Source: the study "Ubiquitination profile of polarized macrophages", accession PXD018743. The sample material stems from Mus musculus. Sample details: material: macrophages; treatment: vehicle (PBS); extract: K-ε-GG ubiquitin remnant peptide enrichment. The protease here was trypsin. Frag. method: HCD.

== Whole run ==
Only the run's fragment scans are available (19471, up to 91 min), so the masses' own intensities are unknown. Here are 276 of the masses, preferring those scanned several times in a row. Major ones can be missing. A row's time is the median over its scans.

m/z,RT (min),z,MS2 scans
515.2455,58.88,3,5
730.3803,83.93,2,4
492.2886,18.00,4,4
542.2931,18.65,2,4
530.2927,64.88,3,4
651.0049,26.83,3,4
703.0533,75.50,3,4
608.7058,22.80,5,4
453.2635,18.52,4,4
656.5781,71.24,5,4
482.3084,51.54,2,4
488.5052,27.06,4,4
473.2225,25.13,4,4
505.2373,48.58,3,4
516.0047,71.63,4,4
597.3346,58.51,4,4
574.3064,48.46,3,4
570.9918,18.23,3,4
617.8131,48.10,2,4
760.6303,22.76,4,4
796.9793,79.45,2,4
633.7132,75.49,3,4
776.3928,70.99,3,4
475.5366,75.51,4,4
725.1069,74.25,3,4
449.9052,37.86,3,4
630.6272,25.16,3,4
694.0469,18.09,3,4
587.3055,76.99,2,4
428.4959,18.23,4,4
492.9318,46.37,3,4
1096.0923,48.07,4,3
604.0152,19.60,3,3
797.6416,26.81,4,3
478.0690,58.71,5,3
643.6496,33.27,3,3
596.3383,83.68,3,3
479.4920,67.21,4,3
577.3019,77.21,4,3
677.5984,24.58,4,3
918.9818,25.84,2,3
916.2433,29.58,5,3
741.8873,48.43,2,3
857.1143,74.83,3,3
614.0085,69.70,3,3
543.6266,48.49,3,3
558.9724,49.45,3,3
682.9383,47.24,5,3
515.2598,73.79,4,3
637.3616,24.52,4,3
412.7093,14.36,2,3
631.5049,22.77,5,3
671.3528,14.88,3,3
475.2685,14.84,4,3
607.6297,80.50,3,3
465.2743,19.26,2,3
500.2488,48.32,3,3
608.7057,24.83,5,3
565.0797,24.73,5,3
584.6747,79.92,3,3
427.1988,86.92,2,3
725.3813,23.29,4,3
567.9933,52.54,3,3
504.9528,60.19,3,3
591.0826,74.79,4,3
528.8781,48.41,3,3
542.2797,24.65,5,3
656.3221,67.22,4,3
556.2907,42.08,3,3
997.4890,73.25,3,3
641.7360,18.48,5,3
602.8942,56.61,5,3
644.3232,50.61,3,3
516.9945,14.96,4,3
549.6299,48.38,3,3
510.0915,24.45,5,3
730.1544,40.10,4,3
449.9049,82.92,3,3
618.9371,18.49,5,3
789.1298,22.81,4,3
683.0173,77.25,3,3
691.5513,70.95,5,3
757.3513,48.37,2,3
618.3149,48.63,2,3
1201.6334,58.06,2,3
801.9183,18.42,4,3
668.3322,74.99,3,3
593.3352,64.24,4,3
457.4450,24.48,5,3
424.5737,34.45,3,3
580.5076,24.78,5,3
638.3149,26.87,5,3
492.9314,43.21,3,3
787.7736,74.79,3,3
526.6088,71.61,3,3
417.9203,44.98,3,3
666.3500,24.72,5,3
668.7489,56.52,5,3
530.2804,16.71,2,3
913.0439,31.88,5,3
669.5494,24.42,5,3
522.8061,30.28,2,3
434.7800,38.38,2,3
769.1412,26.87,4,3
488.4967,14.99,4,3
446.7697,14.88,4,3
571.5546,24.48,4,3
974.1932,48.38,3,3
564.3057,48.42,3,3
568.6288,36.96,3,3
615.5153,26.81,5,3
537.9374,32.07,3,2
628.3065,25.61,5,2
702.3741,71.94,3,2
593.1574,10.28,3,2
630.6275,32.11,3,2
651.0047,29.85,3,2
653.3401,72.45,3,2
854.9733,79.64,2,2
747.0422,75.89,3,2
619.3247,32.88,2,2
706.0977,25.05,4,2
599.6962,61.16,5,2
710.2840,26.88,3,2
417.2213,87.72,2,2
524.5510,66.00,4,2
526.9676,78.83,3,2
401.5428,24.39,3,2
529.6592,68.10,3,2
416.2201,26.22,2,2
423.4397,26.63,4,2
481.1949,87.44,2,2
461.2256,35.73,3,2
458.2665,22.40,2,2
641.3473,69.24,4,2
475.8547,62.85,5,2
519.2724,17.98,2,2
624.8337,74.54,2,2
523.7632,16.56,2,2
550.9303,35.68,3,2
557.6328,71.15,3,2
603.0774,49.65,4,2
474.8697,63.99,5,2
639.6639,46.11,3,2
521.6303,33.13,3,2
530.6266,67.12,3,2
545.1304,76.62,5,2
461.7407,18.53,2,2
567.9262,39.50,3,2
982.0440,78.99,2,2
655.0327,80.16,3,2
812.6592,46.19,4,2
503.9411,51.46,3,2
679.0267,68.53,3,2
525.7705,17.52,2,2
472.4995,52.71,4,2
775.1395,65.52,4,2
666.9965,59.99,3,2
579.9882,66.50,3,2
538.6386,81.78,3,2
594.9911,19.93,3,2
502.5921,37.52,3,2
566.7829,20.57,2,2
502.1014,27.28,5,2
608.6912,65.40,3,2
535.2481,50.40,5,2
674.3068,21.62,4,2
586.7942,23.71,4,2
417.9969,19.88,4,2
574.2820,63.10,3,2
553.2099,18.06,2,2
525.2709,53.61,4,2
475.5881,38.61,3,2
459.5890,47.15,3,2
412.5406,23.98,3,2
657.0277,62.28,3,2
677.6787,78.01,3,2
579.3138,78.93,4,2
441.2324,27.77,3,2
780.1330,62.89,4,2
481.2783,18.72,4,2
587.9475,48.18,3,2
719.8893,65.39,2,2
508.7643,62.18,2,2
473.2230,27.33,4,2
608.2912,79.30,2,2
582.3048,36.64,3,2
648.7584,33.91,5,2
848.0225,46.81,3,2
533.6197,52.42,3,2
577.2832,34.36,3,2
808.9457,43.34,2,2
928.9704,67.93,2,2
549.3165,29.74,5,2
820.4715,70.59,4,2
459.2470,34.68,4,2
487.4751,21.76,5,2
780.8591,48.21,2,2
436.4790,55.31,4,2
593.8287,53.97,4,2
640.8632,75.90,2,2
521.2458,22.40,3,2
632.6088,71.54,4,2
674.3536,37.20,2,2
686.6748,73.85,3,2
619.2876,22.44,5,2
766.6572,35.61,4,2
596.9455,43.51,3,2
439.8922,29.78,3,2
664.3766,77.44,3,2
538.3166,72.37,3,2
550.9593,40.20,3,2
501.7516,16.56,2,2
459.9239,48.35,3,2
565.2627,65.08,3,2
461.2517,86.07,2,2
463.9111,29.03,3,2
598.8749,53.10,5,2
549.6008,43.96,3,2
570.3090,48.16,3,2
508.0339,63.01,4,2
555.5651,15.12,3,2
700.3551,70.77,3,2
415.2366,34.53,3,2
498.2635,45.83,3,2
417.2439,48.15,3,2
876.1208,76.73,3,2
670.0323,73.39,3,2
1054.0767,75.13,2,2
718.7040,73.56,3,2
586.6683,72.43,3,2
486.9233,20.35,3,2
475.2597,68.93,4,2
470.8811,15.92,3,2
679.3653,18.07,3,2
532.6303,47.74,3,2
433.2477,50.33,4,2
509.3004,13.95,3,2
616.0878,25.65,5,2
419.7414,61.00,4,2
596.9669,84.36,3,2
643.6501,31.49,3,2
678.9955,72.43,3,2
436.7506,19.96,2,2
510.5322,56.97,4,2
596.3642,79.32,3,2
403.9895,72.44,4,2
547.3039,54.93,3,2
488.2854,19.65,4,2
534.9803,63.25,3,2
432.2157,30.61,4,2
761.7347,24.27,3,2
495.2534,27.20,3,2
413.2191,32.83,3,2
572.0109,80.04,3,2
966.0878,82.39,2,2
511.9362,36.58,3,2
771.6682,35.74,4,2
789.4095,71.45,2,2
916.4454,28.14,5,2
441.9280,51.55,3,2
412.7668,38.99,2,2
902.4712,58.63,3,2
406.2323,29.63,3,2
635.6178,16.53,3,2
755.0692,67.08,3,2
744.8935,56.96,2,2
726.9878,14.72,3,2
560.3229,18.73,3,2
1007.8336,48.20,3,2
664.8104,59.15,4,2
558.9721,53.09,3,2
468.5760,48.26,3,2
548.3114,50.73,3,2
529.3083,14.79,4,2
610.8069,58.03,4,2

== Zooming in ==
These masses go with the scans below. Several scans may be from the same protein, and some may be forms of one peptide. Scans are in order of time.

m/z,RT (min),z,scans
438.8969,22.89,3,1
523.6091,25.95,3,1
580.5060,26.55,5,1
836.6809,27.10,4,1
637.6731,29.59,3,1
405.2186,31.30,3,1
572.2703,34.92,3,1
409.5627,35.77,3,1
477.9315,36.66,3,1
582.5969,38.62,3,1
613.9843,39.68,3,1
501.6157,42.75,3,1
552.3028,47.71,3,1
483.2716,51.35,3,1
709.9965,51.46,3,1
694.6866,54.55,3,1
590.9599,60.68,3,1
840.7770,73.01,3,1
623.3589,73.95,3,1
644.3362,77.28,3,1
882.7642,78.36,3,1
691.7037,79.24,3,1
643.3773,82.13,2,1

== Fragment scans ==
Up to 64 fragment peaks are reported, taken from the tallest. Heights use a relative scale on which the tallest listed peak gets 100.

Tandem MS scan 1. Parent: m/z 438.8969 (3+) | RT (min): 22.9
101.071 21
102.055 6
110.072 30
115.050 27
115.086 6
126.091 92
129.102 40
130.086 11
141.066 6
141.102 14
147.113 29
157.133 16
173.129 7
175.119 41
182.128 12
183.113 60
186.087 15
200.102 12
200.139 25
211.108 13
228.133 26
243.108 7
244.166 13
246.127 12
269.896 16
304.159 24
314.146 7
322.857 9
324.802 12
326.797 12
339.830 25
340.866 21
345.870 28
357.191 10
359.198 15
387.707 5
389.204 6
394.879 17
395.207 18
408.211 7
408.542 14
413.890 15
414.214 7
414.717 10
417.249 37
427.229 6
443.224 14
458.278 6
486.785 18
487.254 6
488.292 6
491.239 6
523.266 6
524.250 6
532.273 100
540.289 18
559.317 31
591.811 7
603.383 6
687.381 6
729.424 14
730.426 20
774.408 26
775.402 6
Assignments:
101.07 a1
102.06 immonium E
175.12 y1
200.14 a2
211.11 b2-17
228.13 b2
304.16 y2
314.15 ANQ internal
387.71 y5(2+)
395.21 b4-18
417.25 y3
443.22 y6-17(2+)
523.27 b5-18
524.25 b5-17
532.27 y4
774.41 y5
Interpretation: QVANQK[GG]DLER
Estimated confidence: very high
Source protein: Centriolin (Cntrl, A2AL36)

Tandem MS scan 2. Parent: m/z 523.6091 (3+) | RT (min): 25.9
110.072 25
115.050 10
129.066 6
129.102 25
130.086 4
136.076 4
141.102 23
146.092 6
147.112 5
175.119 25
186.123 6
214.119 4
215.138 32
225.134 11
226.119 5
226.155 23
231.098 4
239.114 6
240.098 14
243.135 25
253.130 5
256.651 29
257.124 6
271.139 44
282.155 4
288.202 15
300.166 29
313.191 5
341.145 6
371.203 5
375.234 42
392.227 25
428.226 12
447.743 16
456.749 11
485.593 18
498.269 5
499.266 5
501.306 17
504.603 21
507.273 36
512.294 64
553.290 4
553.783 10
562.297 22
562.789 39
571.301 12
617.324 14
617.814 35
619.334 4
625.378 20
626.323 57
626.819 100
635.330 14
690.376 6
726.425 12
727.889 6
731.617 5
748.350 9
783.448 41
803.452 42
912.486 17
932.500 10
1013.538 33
Assignments:
110.07 immonium H
175.12 y1
215.14 TL internal
231.10 TE internal
256.65 y4(2+)
257.12 QQ internal
282.16 b2-18
288.20 y2
300.17 b2
313.19 y5(2+)
371.20 K[GG]Q internal
375.23 y3
392.23 y7(2+)
428.23 b3
447.74 y8-18(2+)
456.75 y8(2+)
498.27 y9-18(2+)
499.27 K[GG]QQ internal
504.60 y12(3+)
507.27 y9(2+)
512.29 y4
562.30 y10-18(2+)
562.79 y10-17(2+)
571.30 y10(2+)
625.38 y5
626.32 y11-18(2+)
626.82 y11-17(2+)
635.33 y11(2+)
726.43 y6
783.45 y7
912.49 y8
1013.54 y9
Interpretation: GK[GG]QQTEGTLHSLR
Estimated confidence: very high
Source protein: Centriolin (Cntrl, A2AL36)

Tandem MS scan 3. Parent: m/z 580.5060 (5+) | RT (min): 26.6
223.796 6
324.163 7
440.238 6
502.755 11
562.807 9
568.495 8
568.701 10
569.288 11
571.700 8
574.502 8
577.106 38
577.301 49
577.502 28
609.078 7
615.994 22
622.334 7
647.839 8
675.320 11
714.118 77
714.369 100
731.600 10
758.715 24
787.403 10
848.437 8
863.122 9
Assignments: none made
Interpretation: unassigned

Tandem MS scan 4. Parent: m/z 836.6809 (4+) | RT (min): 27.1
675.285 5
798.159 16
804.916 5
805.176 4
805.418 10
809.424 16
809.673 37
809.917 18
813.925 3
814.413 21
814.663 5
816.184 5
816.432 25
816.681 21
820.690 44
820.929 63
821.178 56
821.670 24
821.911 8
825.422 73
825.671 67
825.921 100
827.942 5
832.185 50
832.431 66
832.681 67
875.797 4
Assignments: none made
Interpretation: none found

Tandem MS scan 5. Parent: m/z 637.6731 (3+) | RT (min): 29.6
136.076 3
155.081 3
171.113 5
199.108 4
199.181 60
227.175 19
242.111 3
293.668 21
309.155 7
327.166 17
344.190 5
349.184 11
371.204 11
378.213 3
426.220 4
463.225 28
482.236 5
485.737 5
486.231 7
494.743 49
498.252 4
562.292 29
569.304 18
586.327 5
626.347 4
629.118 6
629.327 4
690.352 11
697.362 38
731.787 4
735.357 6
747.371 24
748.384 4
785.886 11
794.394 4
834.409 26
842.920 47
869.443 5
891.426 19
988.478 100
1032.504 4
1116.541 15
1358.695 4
Assignments:
155.08 PG internal
171.11 PT-28 internal
199.11 PT internal
199.18 a2
227.18 b2
242.11 PGS internal
309.16 PTQ-18 internal
327.17 PTQ internal
349.18 y3
371.20 QK[GG] internal
463.23 y4
485.74 y10-18(2+)
486.23 y10-17(2+)
494.74 y10(2+)
562.29 y5
569.30 PTQK[GG] internal
690.35 y6
697.36 PTQK[GG]Q internal
735.36 y13-17(2+)
747.37 y7
785.89 y14-17(2+)
794.39 y14(2+)
834.41 y8
842.92 y15(2+)
891.43 y9
988.48 y10
1116.54 y11
Interpretation: LLPTQK[GG]QPGSGQVNSSR
Estimated confidence: very high
Source protein: mRNA decay activator protein ZFP36L1 (Zfp36l1, P23950)

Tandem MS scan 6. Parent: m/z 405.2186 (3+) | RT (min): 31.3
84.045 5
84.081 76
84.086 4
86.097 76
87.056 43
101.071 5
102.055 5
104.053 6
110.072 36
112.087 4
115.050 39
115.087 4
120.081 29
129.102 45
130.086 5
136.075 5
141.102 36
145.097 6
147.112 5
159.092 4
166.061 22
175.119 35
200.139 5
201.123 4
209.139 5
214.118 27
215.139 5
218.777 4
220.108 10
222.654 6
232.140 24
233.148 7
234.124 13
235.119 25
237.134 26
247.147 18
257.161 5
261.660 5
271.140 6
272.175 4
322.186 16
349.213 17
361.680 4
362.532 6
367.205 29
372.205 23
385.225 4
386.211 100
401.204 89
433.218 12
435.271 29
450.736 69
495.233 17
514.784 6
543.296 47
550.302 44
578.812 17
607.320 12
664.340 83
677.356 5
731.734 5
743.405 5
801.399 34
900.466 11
Assignments:
86.10 immonium L/I
87.06 GG-28 internal
110.07 immonium H
112.09 immonium R-17
115.05 GG internal
120.08 immonium F
175.12 y1
209.14 VH-28 internal
237.13 VH internal
322.19 y2
401.20 y7(2+)
435.27 y3
450.74 y8(2+)
550.30 b4
607.32 b5
664.34 b6
801.40 y7
900.47 y8
Interpretation: AK[GG]VHGGDLFR
Estimated confidence: very high
Source protein: Neurexophilin and PC-esterase domain family, member 5 (Nxpe5, E0CX47)

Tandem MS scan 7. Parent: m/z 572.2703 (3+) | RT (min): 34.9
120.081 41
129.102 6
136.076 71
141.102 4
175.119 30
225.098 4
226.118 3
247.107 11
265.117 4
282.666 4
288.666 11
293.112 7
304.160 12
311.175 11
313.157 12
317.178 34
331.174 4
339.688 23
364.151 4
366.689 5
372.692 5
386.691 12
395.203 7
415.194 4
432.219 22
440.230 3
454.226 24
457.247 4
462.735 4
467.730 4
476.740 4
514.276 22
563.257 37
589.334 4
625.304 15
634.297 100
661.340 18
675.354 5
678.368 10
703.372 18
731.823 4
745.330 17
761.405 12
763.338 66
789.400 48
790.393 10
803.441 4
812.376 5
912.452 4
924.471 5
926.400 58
Assignments:
120.08 immonium F
136.08 immonium Y
175.12 y1
265.12 YE-28 internal
293.11 YE internal
304.16 y2
331.17 b4(2+)
364.15 YEA internal
386.69 b5-17(2+)
395.20 b5(2+)
415.19 y3-17
432.22 y3
467.73 b6-18(2+)
476.74 b6(2+)
514.28 b3
563.26 y4
634.30 y5
661.34 b4
745.33 y6-18
761.41 a5
763.34 y6
789.40 b5
926.40 y7
Interpretation: RK[GG]DFQYEAMQER
Estimated confidence: very high
Source protein: Tuftelin-interacting protein 11 (Tfip11, Q9ERA6)

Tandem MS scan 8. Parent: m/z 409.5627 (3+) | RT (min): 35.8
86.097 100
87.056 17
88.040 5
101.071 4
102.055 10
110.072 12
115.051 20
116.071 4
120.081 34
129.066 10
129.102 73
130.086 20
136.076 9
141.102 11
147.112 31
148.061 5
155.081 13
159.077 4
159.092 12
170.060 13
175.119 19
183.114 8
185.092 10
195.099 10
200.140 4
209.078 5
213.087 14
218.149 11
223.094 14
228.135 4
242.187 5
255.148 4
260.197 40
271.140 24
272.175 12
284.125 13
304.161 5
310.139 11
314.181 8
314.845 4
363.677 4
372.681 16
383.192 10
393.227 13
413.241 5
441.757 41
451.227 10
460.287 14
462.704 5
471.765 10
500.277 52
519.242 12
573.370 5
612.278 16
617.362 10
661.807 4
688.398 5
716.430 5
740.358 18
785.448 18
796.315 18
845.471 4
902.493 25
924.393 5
Assignments:
86.10 immonium L/I
88.04 immonium D
101.07 a2
102.06 immonium E
129.07 b2
129.10 y1-18
130.09 y1-17
147.11 y1
200.14 a3
228.14 b3
242.19 y2-18
260.20 y2
284.13 PGE internal
383.19 VPGE internal
500.28 y8(2+)
617.36 y4
716.43 y5
740.36 PGEVK[GG]D internal
845.47 y6
902.49 y7
Interpretation: AGVPGEVK[GG]DLK
Estimated confidence: very high
Source protein: Neurexophilin and PC-esterase domain family, member 5 (Nxpe5, E0CX47)

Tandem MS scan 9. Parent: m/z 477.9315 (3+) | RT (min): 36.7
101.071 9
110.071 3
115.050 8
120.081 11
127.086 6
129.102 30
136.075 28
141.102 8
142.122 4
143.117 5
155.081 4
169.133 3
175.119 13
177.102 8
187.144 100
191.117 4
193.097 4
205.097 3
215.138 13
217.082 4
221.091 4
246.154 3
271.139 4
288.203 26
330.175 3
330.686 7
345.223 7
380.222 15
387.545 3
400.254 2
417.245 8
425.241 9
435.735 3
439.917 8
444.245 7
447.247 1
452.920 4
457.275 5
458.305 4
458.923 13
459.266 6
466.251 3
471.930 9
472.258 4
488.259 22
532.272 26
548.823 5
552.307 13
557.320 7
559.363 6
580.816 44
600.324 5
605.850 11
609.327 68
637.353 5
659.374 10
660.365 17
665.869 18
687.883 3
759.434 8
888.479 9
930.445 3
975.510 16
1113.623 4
Assignments:
175.12 y1
187.14 a2
215.14 b2
217.08 SE internal
288.20 y2
330.18 K[GG]S internal
330.69 y5(2+)
380.22 y6(2+)
417.25 y3
435.74 y7-18(2+)
444.25 y10(3+)
457.28 b3
471.93 parent-18(3+)
472.26 parent-17(3+)
488.26 y8(2+)
532.27 y4
600.32 y9-18(2+)
609.33 y9(2+)
660.37 y5
665.87 y10(2+)
759.43 y6
888.48 y7
975.51 y8
Interpretation: TLK[GG]SEVKDEIR
Estimated confidence: very high
Source protein: Centriolin (Cntrl, A2AL36)

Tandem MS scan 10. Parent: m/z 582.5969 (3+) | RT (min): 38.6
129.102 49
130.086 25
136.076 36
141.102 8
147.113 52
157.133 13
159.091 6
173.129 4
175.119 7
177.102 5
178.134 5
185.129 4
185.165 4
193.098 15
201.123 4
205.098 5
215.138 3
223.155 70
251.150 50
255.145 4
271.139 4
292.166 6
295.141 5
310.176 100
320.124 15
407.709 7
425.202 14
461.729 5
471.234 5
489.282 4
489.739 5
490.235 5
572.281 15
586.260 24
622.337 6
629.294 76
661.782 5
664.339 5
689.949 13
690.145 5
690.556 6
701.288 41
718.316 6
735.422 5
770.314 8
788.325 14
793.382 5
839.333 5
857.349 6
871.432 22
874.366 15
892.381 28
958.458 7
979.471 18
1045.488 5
Assignments:
129.10 y1-18
130.09 y1-17
136.08 immonium Y
147.11 y1
177.10 GF-28 internal
205.10 GF internal
223.16 a2
251.15 b2
292.17 y2-18
310.18 y2
320.12 GFD internal
425.20 y3
471.23 b4
586.26 b5
629.29 y5
701.29 b6
770.31 b7-18
788.33 b7
857.35 b8-18
871.43 y6
958.46 y7
1045.49 y8
Interpretation: HIGYDDSSK[GG]GFDYK
Estimated confidence: very high
Source protein: S-adenosylmethionine synthase isoform type-2 (Mat2a, Q3THS6)

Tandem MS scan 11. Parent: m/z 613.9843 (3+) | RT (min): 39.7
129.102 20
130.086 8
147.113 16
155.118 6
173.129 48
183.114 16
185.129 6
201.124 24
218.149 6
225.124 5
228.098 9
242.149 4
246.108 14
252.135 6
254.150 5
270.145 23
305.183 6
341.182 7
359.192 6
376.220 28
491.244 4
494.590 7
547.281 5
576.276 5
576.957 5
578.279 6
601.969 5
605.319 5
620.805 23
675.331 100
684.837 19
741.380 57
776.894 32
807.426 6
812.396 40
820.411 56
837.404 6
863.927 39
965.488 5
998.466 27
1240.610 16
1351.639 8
Assignments:
129.10 y1-18
130.09 y1-17
147.11 y1
173.13 a2
183.11 b2-18
185.13 AL internal
201.12 b2
218.15 y2
228.10 SSA-18 internal
242.15 LQ internal
246.11 SSA internal
270.15 b3-18
305.18 y3
341.18 b4-18
359.19 b4
376.22 y4
491.24 y5
547.28 y14(3+)
578.28 y6
620.81 y10(2+)
675.33 y7
684.84 y11(2+)
741.38 y12(2+)
776.89 y13(2+)
812.40 y8
820.41 y14(2+)
863.93 y15(2+)
998.47 y9
1240.61 y10
1351.64 y11-17
Interpretation: LSSALQK[GG]WHPSDASAK
Estimated confidence: very high
Source protein: Tuftelin-interacting protein 11 (Tfip11, Q9ERA6)

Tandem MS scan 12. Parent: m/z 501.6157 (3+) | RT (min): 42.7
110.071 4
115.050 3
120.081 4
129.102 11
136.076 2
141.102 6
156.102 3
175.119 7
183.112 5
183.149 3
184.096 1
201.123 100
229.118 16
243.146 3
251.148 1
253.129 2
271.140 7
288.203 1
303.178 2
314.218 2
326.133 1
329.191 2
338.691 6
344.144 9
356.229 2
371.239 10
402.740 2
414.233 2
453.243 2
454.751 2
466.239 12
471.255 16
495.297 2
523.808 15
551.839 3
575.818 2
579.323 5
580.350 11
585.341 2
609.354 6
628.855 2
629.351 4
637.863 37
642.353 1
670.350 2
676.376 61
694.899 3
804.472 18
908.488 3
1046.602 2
Assignments:
136.08 immonium Y
175.12 y1
201.12 a2
229.12 b2
303.18 y2
326.13 b3-18
338.69 y5(2+)
344.14 b3
356.23 LK[GG] internal
371.24 K[GG]K internal
402.74 y6(2+)
414.23 b6(2+)
466.24 y3
471.26 DLK[GG] internal
523.81 y7(2+)
579.32 y4
580.35 y8(2+)
628.86 y9-18(2+)
629.35 y9-17(2+)
637.86 y9(2+)
676.38 y5
804.47 y6
1046.60 y7
Interpretation: DLDLK[GG]KPIYQR
Estimated confidence: very high
Source protein: S-adenosylmethionine synthase isoform type-2 (Mat2a, Q3THS6)

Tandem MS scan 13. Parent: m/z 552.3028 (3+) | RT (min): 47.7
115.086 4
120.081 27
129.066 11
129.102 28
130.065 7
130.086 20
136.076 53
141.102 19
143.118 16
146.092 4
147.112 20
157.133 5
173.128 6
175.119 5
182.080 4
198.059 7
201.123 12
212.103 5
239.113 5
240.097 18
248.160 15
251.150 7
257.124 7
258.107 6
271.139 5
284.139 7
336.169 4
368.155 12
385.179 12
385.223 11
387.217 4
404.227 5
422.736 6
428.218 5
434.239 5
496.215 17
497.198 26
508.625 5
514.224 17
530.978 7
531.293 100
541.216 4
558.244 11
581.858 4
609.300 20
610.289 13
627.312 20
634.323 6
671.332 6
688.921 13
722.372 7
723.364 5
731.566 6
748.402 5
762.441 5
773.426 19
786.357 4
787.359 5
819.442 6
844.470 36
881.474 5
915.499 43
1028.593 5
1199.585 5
Assignments:
129.10 y1-18
130.09 y1-17
147.11 y1
239.11 b2-18
240.10 b2-17
248.16 y2
257.12 b2
258.11 QE internal
284.14 PW internal
368.16 b3-17
385.18 b3
387.22 y5(2+)
422.74 y6(2+)
434.24 y3
496.22 b4-18
497.20 b4-17
514.22 b4
531.29 y4
609.30 b5-18
610.29 b5-17
627.31 b5
722.37 b6-18
723.36 b6-17
773.43 y5
844.47 y6
915.50 y7
1028.59 y8
Interpretation: QQQEILAAK[GG]PWTK
Estimated confidence: very high
Source protein: COP9 signalosome complex subunit 5 (Cops5, O35864)

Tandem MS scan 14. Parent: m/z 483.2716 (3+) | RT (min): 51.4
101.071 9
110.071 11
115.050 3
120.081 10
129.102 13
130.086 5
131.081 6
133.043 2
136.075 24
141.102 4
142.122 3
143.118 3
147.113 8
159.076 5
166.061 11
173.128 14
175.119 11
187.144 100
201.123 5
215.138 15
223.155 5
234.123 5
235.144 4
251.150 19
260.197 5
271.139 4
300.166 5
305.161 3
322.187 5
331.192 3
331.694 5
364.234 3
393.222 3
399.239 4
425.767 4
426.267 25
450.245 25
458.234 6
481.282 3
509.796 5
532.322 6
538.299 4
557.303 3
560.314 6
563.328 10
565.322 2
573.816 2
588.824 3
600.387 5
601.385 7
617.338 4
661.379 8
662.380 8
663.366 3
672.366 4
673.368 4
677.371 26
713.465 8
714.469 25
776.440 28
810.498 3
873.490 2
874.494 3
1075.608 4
Assignments:
120.08 immonium F
131.08 SA-28 internal
159.08 SA internal
173.13 IS-28 internal
175.12 y1
187.14 a2
201.12 IS internal
215.14 b2
300.17 GK[GG] internal
305.16 y2-17
322.19 y2
393.22 y3
450.25 y4
458.23 SAGK[GG] internal
509.80 y8(2+)
538.30 y9(2+)
563.33 y5
573.82 y10(2+)
617.34 y11(2+)
672.37 b6
677.37 y6
776.44 y7
1075.61 y9
Interpretation: TISAGK[GG]VNLGAFR
Estimated confidence: very high
Source protein: COP9 signalosome complex subunit 5 (Cops5, O35864)

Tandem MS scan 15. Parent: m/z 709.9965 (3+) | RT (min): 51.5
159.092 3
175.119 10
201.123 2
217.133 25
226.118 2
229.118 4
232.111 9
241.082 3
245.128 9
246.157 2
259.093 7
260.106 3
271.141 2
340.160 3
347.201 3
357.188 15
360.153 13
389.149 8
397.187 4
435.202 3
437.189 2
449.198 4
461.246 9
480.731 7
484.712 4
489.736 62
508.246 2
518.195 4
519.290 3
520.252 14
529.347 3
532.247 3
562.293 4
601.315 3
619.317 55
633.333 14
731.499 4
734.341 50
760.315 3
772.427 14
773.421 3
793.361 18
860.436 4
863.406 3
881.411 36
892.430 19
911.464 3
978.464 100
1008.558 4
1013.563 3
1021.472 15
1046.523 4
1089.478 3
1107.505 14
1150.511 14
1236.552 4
Assignments:
175.12 y1
201.12 VE-28 internal
217.13 PF-28 internal
229.12 VE internal
232.11 C[Carbamidomethyl]V-28 internal
241.08 EE-18 internal
245.13 PF internal
246.16 y2
259.09 EE internal
260.11 C[Carbamidomethyl]V internal
340.16 b2-17
347.20 y3
357.19 b2
360.15 PFD internal
389.15 C[Carbamidomethyl]VE internal
397.19 b5(2+)
461.25 y4
480.73 y9-18(2+)
489.74 y9(2+)
518.20 C[Carbamidomethyl]VEE internal
519.29 K[GG]YI internal
520.25 b3
562.29 y5
619.32 y6
633.33 b4
734.34 y7
793.36 b5
863.41 y8-18
881.41 y8
892.43 b6
978.46 y9
1021.47 b7
1107.51 y10
1150.51 b8
1236.55 y11
Interpretation: NK[GG]YIC[Carbamidomethyl]VEEPFDGTNTAR
Estimated confidence: very high
Source protein: Poly(A) RNA polymerase GLD2 (Tent2, Q91YI6)

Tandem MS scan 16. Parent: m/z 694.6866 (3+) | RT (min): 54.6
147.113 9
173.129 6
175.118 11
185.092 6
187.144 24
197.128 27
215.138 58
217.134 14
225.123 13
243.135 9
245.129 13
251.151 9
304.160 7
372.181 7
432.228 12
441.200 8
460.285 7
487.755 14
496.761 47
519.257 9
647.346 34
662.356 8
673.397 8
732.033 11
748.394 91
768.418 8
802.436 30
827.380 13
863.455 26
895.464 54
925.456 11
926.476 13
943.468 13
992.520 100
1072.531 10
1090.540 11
Assignments:
175.12 y1
215.14 a2
217.13 FP-28 internal
225.12 b2-18
243.14 b2
245.13 FP internal
304.16 y2
372.18 b3
441.20 b4-18
487.76 y7-18(2+)
496.76 y7(2+)
519.26 KENF internal
647.35 y4
748.39 y5
895.46 y6
925.46 b8-18
943.47 b8
992.52 y7
1072.53 b9-18
1090.54 b9
Interpretation: ELESLKENFPFTTK[GG]ER
Estimated confidence: very high
Source protein: Centriolin (Cntrl, A2AL36)

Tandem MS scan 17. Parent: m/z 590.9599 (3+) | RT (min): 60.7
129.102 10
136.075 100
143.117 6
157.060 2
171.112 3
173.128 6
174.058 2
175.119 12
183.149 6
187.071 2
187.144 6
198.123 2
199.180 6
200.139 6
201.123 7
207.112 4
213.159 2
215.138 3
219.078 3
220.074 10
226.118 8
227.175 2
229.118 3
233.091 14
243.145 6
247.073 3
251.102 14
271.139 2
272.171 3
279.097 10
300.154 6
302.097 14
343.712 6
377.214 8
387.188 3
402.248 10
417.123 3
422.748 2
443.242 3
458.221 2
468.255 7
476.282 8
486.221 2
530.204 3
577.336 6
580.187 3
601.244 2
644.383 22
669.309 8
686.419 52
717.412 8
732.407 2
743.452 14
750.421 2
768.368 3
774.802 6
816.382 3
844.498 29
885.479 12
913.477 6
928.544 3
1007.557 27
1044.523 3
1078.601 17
Assignments:
136.08 immonium Y
173.13 TV-28 internal
175.12 y1
187.07 GE internal
201.12 TV internal
229.12 DL internal
251.10 a2
279.10 b2
300.15 DLA internal
302.10 DGE internal
402.25 y3
417.12 DGED internal
422.75 y6(2+)
580.19 b5
644.38 y4
743.45 y5
844.50 y6
1007.56 y7
1078.60 y8
Interpretation: YDGEDLAYTVK[GG]NLR
Estimated confidence: very high
Source protein: Fibronectin type-III domain-containing protein 3A (Fndc3a, Q8BX90)

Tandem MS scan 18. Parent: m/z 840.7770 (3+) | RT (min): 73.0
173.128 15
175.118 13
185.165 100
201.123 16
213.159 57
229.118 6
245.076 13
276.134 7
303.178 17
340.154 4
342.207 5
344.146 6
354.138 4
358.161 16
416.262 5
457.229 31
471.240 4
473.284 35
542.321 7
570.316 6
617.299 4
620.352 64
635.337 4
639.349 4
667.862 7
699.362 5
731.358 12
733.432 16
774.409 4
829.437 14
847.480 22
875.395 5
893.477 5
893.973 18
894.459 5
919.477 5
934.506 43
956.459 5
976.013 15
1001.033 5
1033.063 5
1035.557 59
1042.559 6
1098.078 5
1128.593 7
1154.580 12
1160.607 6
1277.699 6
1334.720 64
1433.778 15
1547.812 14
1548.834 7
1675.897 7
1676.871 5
Assignments:
175.12 y1
185.17 a2
201.12 VE-28 internal
213.16 b2
229.12 VE internal
245.08 ED internal
276.13 FQ internal
303.18 y2
342.21 b3
344.15 VED internal
358.16 EDI internal
416.26 y3
457.23 b4
473.28 y4
542.32 a5
570.32 b5
620.35 y5
639.35 y10(2+)
667.86 y11(2+)
699.36 b6-18
733.43 y6
774.41 y13(2+)
829.44 y14-18(2+)
847.48 y7
893.48 y15-18(2+)
893.97 y15-17(2+)
894.46 b15(2+)
934.51 y8
956.46 b8-17
976.01 y16(2+)
1035.56 y9
1154.58 y19(2+)
1277.70 y10
1334.72 y11
1433.78 y12
1547.81 y13
1675.90 y14
Interpretation: LVEDIFQQNVGK[GG]TSNIFGLQR
Estimated confidence: very high
Source protein: Histone lysine demethylase PHF8 (Phf8, Q80TJ7)

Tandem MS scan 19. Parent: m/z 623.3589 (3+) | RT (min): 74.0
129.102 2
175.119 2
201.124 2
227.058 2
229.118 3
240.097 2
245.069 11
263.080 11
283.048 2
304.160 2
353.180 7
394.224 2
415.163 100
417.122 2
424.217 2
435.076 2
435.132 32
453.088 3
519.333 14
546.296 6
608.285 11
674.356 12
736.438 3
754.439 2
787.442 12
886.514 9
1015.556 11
Assignments:
175.12 y1
240.10 b2-17
304.16 y2
353.18 b3-17
394.22 y5(2+)
424.22 b4-17
546.30 y3
674.36 y4
736.44 b7-18
754.44 b7
787.44 y5
886.51 y6
1015.56 y7
Interpretation: QQLALSLVEVLQK[GG]ER
Estimated confidence: very high
Source protein: Focadhesin (Focad, A2AKG8)

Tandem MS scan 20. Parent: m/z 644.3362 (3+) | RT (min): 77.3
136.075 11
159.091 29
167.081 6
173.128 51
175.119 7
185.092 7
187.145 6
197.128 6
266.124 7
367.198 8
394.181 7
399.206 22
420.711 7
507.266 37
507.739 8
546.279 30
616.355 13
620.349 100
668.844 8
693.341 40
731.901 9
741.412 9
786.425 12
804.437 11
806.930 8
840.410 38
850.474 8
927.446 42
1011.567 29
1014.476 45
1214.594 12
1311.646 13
Assignments:
167.08 PS-18 internal
175.12 y1
185.09 PS internal
266.12 b2
394.18 b3
399.21 y3
420.71 y6(2+)
507.27 b4
507.74 y8(2+)
546.28 y4
620.35 b5
693.34 y5
786.43 b7-18
804.44 b7
840.41 y6
927.45 y7
1014.48 y8
1214.59 y10
1311.65 y11
Interpretation: HQQLLPSLSSFFFSHR
Estimated confidence: very high
Source protein: Phosphatidylinositol 3,4,5-trisphosphate 3-phosphatase and dual-specificity protein phosphatase PTEN (Pten, A0A024QYR9)

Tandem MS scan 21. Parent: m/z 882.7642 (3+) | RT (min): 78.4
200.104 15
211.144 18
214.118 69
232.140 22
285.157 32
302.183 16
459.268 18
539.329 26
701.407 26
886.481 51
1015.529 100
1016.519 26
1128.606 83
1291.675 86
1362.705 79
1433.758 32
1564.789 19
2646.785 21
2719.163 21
Assignments:
200.10 AQ internal
214.12 b2
232.14 y2
285.16 b3
459.27 y4
701.41 y5
886.48 y7
1015.53 y8
1128.61 y9
1291.68 y10
1362.71 y11
1433.76 y12
1564.79 y13
Interpretation: VNAQAAAYEYMAAYIENAK[GG]QVGR isolated at M+1
Estimated confidence: very high
Source protein: COP9 signalosome complex subunit 5 (Cops5, O35864)

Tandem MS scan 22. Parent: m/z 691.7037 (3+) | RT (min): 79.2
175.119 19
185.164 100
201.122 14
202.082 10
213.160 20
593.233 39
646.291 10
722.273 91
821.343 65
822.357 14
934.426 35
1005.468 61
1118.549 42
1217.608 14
Assignments:
175.12 y1
185.16 a2
201.12 IS internal
202.08 SN internal
213.16 b2
593.23 y4
722.27 y5
821.34 y6
934.43 y7
1005.47 y8
1118.55 y9
1217.61 y10
Interpretation: VISNLSK[GG]VLALVEEC[Carbamidomethyl]ER
Estimated confidence: very high
Source protein: Tuftelin-interacting protein 11 (Tfip11, Q9ERA6)

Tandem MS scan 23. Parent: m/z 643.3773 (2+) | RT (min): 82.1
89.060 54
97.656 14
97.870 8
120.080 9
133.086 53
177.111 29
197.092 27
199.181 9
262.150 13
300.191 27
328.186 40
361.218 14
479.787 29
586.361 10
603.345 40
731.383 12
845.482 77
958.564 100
Assignments:
197.09 b2-18
262.15 y2
300.19 a3
328.19 b3
361.22 y3
479.79 y7(2+)
603.35 y5
845.48 y6
958.56 y7
Interpretation: [Acetyl]-TAIIK[GG]EIVSR
Estimated confidence: very high
Source protein: Phosphatidylinositol 3,4,5-trisphosphate 3-phosphatase and dual-specificity protein phosphatase PTEN (Pten, A0A024QYR9)

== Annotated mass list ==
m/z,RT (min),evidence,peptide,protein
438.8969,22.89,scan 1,QVANQK[GG]DLER,Cntrl
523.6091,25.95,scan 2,GK[GG]QQTEGTLHSLR,Cntrl
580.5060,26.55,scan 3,unknown,-
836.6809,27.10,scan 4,unknown,-
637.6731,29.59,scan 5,LLPTQK[GG]QPGSGQVNSSR,Zfp36l1
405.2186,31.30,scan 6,AK[GG]VHGGDLFR,Nxpe5
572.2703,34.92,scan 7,RK[GG]DFQYEAMQER,Tfip11
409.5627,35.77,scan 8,AGVPGEVK[GG]DLK,Nxpe5
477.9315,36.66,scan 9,TLK[GG]SEVKDEIR,Cntrl
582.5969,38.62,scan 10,HIGYDDSSK[GG]GFDYK,Mat2a
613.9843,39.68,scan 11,LSSALQK[GG]WHPSDASAK,Tfip11
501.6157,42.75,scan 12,DLDLK[GG]KPIYQR,Mat2a
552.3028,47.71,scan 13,QQQEILAAK[GG]PWTK,Cops5
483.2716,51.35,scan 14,TISAGK[GG]VNLGAFR,Cops5
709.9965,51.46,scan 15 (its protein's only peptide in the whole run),NK[GG]YIC[Carbamidomethyl]VEEPFDGTNTAR,Tent2 (rests on one peptide)
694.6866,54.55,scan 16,ELESLKENFPFTTK[GG]ER,Cntrl
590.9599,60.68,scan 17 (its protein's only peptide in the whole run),YDGEDLAYTVK[GG]NLR,Fndc3a (rests on one peptide)
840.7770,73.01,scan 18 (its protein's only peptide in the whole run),LVEDIFQQNVGK[GG]TSNIFGLQR,Phf8 (rests on one peptide)
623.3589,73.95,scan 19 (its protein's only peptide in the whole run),QQLALSLVEVLQK[GG]ER,Focad (rests on one peptide)
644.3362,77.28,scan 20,HQQLLPSLSSFFFSHR,Pten
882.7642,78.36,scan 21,VNAQAAAYEYMAAYIENAK[GG]QVGR isolated at M+1,Cops5
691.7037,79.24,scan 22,VISNLSK[GG]VLALVEEC[Carbamidomethyl]ER,Tfip11
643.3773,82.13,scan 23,[Acetyl]-TAIIK[GG]EIVSR,Pten

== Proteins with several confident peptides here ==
- Scans 1, 2, 9 and 16: 4 peptides of Centriolin (Cntrl, A2AL36). These scans cover residues 2142-2151, 2162-2172, 2201-2216 and 2268-2280 of its 2334 residues.
- Scans 6 and 8: 2 peptides of Neurexophilin and PC-esterase domain family, member 5 (Nxpe5, E0CX47). These scans cover residues 117-126 and 136-146 of its 564 residues.
- Scans 7, 11 and 22: 3 peptides of Tuftelin-interacting protein 11 (Tfip11, Q9ERA6). These scans cover residues 370-386, 575-590 and 741-752 of its 838 residues.
- Scans 10 and 12: 2 peptides of S-adenosylmethionine synthase isoform type-2 (Mat2a, Q3THS6). These scans cover residues 89-102 and 363-373 of its 395 residues.
- Scans 13, 14 and 21: 3 peptides of COP9 signalosome complex subunit 5 (Cops5, O35864). These scans cover residues 35-47, 107-129 and 175-187 of its 334 residues.
- Scans 20 and 23: 2 peptides of Phosphatidylinositol 3,4,5-trisphosphate 3-phosphatase and dual-specificity protein phosphatase PTEN (Pten, A0A024QYR9). These scans cover residues 151-166 and 171-180 of its 572 residues.